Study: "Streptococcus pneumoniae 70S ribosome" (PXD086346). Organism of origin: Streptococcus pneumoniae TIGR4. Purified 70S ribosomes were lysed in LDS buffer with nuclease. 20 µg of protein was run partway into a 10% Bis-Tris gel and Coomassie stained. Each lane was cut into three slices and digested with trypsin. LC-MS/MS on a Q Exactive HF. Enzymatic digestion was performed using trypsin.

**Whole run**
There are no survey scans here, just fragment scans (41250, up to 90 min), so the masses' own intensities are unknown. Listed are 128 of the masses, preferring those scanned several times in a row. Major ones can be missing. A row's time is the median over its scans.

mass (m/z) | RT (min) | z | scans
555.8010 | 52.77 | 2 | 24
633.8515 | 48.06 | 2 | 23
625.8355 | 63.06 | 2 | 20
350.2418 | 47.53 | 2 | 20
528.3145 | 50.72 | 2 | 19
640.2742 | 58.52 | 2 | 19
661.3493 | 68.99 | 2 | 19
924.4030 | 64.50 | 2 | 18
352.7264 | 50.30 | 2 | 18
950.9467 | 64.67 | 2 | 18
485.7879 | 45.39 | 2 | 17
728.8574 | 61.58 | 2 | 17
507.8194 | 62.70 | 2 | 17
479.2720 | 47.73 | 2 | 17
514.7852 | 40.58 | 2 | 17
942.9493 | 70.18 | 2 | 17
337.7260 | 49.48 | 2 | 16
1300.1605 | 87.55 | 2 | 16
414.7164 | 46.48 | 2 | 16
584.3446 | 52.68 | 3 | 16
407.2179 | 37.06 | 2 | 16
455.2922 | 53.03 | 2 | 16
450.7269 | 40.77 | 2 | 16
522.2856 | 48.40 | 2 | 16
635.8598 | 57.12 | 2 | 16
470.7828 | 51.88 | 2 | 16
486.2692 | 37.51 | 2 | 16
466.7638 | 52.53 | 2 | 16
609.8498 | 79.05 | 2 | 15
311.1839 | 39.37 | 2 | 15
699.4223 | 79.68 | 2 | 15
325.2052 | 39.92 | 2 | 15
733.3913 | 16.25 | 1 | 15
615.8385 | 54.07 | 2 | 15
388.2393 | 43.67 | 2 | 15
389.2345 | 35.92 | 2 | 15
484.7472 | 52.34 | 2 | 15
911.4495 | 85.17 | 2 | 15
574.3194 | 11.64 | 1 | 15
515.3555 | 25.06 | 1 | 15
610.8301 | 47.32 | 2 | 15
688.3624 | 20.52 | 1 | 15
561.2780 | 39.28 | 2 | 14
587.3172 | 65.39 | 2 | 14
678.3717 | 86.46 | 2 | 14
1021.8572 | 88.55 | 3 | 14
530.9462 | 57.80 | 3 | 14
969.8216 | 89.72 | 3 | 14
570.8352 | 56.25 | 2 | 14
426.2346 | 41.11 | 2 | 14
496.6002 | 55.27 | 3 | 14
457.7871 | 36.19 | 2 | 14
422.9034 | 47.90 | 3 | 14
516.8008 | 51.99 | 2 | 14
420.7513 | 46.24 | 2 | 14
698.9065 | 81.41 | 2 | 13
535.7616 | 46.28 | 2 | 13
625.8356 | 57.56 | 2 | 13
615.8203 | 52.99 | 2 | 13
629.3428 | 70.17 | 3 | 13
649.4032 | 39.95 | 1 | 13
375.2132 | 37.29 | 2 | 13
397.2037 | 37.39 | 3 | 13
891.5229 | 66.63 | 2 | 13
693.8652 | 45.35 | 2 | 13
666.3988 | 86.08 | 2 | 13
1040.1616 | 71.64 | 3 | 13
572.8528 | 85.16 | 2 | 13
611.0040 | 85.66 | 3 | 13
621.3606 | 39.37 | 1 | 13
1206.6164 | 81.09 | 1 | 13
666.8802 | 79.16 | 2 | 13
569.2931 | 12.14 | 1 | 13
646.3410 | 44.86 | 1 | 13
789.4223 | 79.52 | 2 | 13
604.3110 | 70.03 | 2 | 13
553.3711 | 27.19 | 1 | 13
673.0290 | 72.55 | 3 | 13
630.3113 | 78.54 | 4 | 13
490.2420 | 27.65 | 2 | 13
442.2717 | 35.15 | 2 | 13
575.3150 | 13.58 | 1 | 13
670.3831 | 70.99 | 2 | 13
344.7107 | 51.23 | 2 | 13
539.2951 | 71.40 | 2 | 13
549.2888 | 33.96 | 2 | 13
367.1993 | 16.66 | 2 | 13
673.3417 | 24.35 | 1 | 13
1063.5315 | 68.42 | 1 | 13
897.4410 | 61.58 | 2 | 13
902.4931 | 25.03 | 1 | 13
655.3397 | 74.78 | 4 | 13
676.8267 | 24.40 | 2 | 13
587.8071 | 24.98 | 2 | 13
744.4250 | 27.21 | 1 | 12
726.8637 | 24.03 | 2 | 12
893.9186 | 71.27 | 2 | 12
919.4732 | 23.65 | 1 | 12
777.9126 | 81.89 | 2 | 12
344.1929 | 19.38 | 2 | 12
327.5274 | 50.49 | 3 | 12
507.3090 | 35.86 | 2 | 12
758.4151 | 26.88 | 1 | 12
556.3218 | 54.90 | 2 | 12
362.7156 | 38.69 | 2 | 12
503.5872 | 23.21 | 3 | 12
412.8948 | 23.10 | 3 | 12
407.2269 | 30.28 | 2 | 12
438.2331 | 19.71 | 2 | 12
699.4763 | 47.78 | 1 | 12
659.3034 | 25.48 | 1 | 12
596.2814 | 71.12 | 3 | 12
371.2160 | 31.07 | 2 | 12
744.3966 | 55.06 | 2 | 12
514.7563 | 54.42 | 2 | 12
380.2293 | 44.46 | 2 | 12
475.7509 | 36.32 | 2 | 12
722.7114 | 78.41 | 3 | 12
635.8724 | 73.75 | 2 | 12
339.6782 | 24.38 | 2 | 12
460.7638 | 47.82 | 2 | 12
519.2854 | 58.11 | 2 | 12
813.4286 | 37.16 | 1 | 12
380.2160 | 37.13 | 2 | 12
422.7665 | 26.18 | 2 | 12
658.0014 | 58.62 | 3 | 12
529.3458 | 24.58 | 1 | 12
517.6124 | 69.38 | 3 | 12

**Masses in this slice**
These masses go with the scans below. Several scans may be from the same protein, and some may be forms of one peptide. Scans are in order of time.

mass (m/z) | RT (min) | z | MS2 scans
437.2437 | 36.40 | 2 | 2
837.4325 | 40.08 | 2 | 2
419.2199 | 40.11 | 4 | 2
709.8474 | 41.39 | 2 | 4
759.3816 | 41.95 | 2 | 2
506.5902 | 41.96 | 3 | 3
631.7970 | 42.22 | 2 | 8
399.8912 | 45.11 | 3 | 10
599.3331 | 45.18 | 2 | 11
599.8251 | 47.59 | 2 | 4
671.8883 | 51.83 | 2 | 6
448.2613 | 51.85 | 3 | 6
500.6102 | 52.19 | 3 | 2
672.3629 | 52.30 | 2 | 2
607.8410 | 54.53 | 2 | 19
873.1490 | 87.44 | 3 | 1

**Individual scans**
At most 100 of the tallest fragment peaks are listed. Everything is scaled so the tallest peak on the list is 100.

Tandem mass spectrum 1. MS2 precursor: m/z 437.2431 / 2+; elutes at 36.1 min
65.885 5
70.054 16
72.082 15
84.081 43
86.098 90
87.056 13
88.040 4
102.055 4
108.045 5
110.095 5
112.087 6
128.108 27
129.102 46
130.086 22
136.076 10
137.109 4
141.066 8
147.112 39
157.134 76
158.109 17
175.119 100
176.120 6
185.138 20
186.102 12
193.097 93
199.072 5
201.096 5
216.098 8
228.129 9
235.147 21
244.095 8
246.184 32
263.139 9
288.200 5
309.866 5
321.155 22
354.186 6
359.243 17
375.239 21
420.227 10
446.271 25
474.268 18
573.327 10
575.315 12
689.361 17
Peak assignments:
mz,ion
175.119,y1
288.200,y2
375.239,y3
446.271,y4
575.315,y5
689.361,y6
157.134,a2
86.098,imm L/I
87.056,imm N
102.055,imm E
112.087,imm R-NH3
Sequence: ALNEASIR 95%

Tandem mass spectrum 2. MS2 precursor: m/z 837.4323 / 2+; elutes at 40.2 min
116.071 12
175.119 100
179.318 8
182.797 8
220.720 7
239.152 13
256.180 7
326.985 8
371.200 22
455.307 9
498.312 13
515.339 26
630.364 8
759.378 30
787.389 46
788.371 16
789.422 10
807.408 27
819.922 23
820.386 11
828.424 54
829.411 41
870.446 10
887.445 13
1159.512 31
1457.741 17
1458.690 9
Peak assignments:
mz,ion
175.119,y1
515.339,y4
630.364,y5
256.180,b2
371.200,b3
787.389,b7
1159.512,b10
498.312,y4-NH3
870.446,y7-NH3
239.152,b2-NH3
828.424,parent-H2O^2
Sequence: VRDLTSDQEDAIRR 90%

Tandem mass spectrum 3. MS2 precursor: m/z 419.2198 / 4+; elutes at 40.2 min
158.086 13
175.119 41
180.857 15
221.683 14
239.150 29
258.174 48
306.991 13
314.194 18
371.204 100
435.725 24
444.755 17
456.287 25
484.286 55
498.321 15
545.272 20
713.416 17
Peak assignments:
mz,ion
175.119,y1
258.174,y4^2
545.272,y9^2
371.204,b3
484.286,b4
314.194,y2-NH3
435.725,y7-NH3^2
239.150,b2-NH3
Sequence: VRDLTSDQEDAIRR 90%

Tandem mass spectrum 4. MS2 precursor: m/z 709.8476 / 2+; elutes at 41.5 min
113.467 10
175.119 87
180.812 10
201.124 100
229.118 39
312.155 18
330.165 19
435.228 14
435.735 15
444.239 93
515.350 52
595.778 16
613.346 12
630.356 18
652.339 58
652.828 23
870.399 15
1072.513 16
Relative to scan 2, this peptide measures about 255.17 Da lighter. The peaks in common include scan 2's y1, y4 and y5.
Peak assignments:
mz,ion
175.119,y1
515.350,y4
630.356,y5
444.239,y7^2
652.339,y11^2
229.118,b2
330.165,b3
613.346,y5-NH3
435.228,y7-H2O^2
1072.513,y9-NH3
312.155,b3-H2O
201.124,a2
Sequence: DLTSDQEDAIRR 99%

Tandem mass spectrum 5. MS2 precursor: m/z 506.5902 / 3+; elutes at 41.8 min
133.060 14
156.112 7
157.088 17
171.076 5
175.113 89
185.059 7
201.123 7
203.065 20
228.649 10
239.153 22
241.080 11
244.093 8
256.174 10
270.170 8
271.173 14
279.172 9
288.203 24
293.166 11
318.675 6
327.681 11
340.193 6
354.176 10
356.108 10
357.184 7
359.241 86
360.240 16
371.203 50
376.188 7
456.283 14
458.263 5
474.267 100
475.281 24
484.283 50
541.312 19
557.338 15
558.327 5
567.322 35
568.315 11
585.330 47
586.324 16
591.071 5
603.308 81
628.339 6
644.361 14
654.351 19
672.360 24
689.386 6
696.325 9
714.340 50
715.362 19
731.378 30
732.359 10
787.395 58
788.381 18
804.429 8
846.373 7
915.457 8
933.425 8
Relative to scan 2, the neutral mass is about 156.10 Da lighter. Shared peaks include that scan's b2, b3 and b7. Shifted by that mass: that scan's y4 to 359.241 (y3 here), y5 to 474.267 (y4 here).
Peak assignments:
mz,ion
288.203,y2
359.241,y3
474.267,y4
603.308,y5
731.378,y6
933.425,y8
256.174,b2
371.203,b3
484.283,b4
585.330,b5
293.166,b5^2
672.360,b6
787.395,b7
915.457,b8
271.173,y2-NH3
714.340,y6-NH3
357.184,y6-H2O^2
239.153,b2-NH3
354.176,b3-NH3
567.322,b5-H2O
568.315,b5-NH3
654.351,b6-H2O
327.681,b6-H2O^2
557.338,a5
203.065,int. SD
244.093,int. DQ
Sequence: VRDLTSDQEDAIR 99%

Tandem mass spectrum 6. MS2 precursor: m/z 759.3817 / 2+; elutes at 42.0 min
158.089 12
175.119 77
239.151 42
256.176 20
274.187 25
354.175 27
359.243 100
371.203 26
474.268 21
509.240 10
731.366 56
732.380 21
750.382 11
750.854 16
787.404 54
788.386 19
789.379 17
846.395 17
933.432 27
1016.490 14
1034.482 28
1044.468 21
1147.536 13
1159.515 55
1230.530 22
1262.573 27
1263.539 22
Same neutral mass as scan 5, in a different charge state and at about the same time. The peaks in common include that scan's b2, b3, b7, y3, y4, y6 and y8.
Peak assignments:
mz,ion
175.119,y1
359.243,y3
474.268,y4
731.366,y6
846.395,y7
933.432,y8
1034.482,y9
1262.573,y11
256.176,b2
371.203,b3
787.404,b7
1159.515,b10
239.151,b2-NH3
354.175,b3-NH3
750.382,parent-H2O^2
750.854,parent-NH3^2
Sequence: VRDLTSDQEDAIR 99%

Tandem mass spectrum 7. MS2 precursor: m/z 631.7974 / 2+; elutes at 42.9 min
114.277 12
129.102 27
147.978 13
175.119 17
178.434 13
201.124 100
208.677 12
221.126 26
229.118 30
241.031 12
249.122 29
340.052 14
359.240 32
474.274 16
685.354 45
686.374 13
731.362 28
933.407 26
Against scan 4, the neutral mass is about 156.10 Da lighter. Recurring here: that scan's b2 and y1. Moved by the same mass: scan 4's y4 to 359.240 (y3 here).
Peak assignments:
mz,ion
175.119,y1
359.240,y3
474.274,y4
731.362,y6
229.118,b2
201.124,a2
Sequence: DLTSDQEDAIR 99%

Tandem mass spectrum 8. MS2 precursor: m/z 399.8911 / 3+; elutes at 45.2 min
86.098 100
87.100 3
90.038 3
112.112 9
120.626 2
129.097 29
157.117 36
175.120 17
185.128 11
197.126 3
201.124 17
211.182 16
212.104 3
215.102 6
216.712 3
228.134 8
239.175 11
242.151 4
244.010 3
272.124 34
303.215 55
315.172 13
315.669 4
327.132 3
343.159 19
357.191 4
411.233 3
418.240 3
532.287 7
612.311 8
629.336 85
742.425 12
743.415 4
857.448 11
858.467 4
Peak assignments:
mz,ion
175.120,y1
303.215,y2
418.240,y3
532.287,y4
629.336,y5
315.172,y5^2
742.425,y6
857.448,y7
185.128,b2
242.151,b3
612.311,y5-NH3
212.104,int. PN
215.102,int. VD
228.134,int. AGV
272.124,int. GVD
327.132,int. PND
343.159,int. AGVD
86.098,imm L/I
87.100,imm L/I isotope
Sequence: IAGVDIPNDKR 99%

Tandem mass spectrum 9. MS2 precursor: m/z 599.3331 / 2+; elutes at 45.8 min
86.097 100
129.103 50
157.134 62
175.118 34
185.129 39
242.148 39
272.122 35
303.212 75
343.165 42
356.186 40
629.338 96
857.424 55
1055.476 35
The same neutral mass as scan 8, at another charge. The peaks in common include scan 8's b2, b3, y1, y2 and y5.
Peak assignments:
mz,ion
175.118,y1
303.212,y2
629.338,y5
185.129,b2
242.148,b3
157.134,a2
272.122,int. GVD
86.097,imm L/I
Sequence: IAGVDIPNDKR 99%

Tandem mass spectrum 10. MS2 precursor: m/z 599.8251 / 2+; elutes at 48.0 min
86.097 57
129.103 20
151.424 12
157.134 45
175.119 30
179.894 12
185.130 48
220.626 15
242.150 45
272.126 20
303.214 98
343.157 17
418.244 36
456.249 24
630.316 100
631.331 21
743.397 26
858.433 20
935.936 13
Against scan 9, the neutral mass is about 0.98 Da heavier. The peaks in common include scan 9's b2, b3, y1 and y2. Shifted by that mass: scan 9's y5 to 630.316.
Peak assignments:
mz,ion
175.119,y1
303.214,y2
418.244,y3
630.316,y5
743.397,y6
858.433,y7
185.130,b2
242.150,b3
456.249,b5
157.134,a2
272.126,int. GVD
86.097,imm L/I
Sequence: IAGVDIPN(deam)DKR 98%

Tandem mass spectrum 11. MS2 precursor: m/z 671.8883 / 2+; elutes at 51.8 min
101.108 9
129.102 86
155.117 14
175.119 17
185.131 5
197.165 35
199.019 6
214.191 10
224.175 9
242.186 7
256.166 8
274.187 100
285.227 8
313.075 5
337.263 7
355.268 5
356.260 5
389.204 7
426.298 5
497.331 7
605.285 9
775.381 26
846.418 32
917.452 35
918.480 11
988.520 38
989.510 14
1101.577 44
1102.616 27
Peak assignments:
mz,ion
175.119,y1
274.187,y2
389.204,y3
605.285,y5
775.381,y7
846.418,y8
917.452,y9
988.520,y10
1101.577,y11
242.186,b2
355.268,b3
426.298,b4
224.175,b2-H2O
337.263,b3-H2O
101.108,a1
214.191,a2
256.166,int. LAA
Sequence: KILAAAGISEDVR 99%

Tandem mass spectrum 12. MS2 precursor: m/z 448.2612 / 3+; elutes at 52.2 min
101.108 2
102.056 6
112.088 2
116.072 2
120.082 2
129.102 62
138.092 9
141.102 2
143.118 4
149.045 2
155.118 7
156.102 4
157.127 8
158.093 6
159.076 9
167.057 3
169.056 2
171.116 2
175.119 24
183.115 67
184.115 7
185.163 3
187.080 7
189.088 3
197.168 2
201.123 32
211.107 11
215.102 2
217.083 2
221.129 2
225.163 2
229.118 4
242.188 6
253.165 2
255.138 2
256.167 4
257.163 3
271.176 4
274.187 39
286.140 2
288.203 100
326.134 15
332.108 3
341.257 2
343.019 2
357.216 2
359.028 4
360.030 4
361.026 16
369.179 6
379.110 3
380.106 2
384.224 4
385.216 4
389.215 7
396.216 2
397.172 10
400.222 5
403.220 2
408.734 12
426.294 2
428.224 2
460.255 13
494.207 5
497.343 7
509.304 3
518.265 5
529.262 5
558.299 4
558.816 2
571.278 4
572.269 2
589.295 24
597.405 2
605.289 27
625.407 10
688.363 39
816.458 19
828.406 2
Same neutral mass as scan 11, in a different charge state and at about the same time. The peaks in common include that scan's b2, y1, y2, y3 and y5.
Peak assignments:
mz,ion
175.119,y1
274.187,y2
389.215,y3
518.265,y4
605.289,y5
242.188,b2
497.343,b5
625.407,b7
158.093,y1-NH3
257.163,y2-NH3
225.163,b2-NH3
101.108,a1
597.405,a7
102.056,imm E
112.088,imm R-NH3
Sequence: KILAAAGISEDVR 99%
Apparently also in the isolation window: EVDAIKVEGDLR (3+, m/z 448.58): b2 229.118, y2 288.203, y4 460.255, y5 589.295, y6 688.363, y7 816.458

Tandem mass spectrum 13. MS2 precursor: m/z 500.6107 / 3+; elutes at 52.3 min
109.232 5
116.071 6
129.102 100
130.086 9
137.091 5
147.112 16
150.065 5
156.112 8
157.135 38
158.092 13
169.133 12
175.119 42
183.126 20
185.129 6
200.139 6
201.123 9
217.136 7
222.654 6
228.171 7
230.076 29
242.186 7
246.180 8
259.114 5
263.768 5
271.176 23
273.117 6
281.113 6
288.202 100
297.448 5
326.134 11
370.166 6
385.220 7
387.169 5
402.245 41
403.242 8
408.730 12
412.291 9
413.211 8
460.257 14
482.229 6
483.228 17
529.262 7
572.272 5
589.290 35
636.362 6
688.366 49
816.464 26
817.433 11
Peak assignments:
mz,ion
175.119,y1
288.202,y2
460.257,y4
589.290,y5
688.366,y6
816.464,y7
408.730,y7^2
385.220,b3
158.092,y1-NH3
271.176,y2-NH3
572.272,y5-NH3
482.229,b4-H2O
483.228,b4-NH3
157.135,int. AI-CO
185.129,int. AI
228.171,int. KV
242.186,int. IK
412.291,int. AIKV
Sequence: REVDAIKVEGDLR 99%

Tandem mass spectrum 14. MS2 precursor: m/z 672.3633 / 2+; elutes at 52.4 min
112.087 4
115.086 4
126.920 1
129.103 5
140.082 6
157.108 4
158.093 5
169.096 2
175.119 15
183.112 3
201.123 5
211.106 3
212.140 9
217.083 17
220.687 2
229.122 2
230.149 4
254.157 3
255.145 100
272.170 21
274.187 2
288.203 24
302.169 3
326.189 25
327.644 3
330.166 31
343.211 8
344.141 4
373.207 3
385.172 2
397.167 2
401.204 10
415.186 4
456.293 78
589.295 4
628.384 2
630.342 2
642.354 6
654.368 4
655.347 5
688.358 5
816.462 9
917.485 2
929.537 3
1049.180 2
Against scan 13, the neutral mass is about 156.10 Da lighter. The peaks in common include that scan's y1, y2, y5, y6 and y7. Moved by the same mass: that scan's b3 to 229.122 (b2 here).
Peak assignments:
mz,ion
175.119,y1
288.203,y2
589.295,y5
688.358,y6
816.462,y7
929.537,y8
229.122,b2
344.141,b3
415.186,b4
157.108,y1-H2O
158.093,y1-NH3
211.106,b2-H2O
397.167,b4-H2O
201.123,a2
112.087,imm R-NH3
Sequence: EVDAIKVEGDLR 99%

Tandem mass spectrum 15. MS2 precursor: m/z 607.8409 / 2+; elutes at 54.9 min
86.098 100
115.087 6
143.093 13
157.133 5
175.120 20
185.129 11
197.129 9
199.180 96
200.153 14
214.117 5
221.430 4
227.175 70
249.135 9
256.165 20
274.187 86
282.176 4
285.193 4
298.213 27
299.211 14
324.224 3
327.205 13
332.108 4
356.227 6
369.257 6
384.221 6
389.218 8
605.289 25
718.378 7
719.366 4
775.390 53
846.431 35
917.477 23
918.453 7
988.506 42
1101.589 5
Compared with scan 12, this peptide measures about 128.09 Da lighter. The peaks in common include that scan's y1, y2, y3 and y5.
Peak assignments:
mz,ion
175.120,y1
274.187,y2
389.218,y3
605.289,y5
718.378,y6
775.390,y7
846.431,y8
917.477,y9
988.506,y10
1101.589,y11
227.175,b2
298.213,b3
199.180,a2
157.133,int. LA-CO
185.129,int. LA
214.117,int. AAA
256.165,int. LAA
327.205,int. LAAA
332.108,int. SED
86.098,imm L/I
Sequence: ILAAAGISEDVR 99%

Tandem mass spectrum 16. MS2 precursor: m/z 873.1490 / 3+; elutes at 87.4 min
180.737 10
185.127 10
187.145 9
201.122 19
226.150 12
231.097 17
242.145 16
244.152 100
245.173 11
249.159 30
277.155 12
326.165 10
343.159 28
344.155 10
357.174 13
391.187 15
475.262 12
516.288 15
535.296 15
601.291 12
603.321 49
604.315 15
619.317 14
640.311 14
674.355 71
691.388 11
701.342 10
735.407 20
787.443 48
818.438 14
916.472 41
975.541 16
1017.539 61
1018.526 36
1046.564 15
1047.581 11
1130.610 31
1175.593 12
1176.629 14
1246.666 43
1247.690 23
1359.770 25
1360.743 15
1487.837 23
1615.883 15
Peak assignments:
mz,ion
516.288,y4
603.321,y5
674.355,y6
787.443,y7
916.472,y8
1017.539,y9
1130.610,y10
201.122,b2
735.407,b8
1246.666,b13
1359.770,b14
1487.837,b15
185.127,int. AL
231.097,int. TE
Sequence: SLGGAVLHPTIEALQLTEIASLNNR 90%

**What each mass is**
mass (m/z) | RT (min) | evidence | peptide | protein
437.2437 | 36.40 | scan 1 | ALNEASIR | nadK
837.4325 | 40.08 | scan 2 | VRDLTSDQEDAIRR | rpsM
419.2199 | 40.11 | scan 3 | VRDLTSDQEDAIRR | rpsM
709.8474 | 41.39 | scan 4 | DLTSDQEDAIRR | rpsM
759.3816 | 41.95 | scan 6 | VRDLTSDQEDAIR | rpsM
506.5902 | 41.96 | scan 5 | VRDLTSDQEDAIR | rpsM
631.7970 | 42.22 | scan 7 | DLTSDQEDAIR | rpsM
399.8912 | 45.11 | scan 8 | IAGVDIPNDKR | rpsM
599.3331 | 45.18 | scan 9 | IAGVDIPNDKR | rpsM
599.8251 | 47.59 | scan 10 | IAGVDIPN(deam)DKR | rpsM
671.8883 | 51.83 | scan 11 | KILAAAGISEDVR | rpsM
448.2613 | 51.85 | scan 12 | KILAAAGISEDVR | rpsM
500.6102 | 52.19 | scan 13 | REVDAIKVEGDLR | rpsM
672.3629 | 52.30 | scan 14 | EVDAIKVEGDLR | rpsM
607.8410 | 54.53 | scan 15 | ILAAAGISEDVR | rpsM
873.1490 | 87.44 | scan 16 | SLGGAVLHPTIEALQLTEIASLNNR | nadK

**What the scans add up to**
- Scans 1 and 16: 2 peptides of NAD kinase (nadK, P65779). These scans cover residues 124-131 and 170-194 of its 272 residues.
- Scans 2, 3, 4, 5, 6, 7, 8, 9, 10, 11, 12, 13, 14 and 15: 9 peptides of Small ribosomal subunit protein uS13 (rpsM, P66392). These scans cover residues 4-14 and 32-70 of its 121 residues.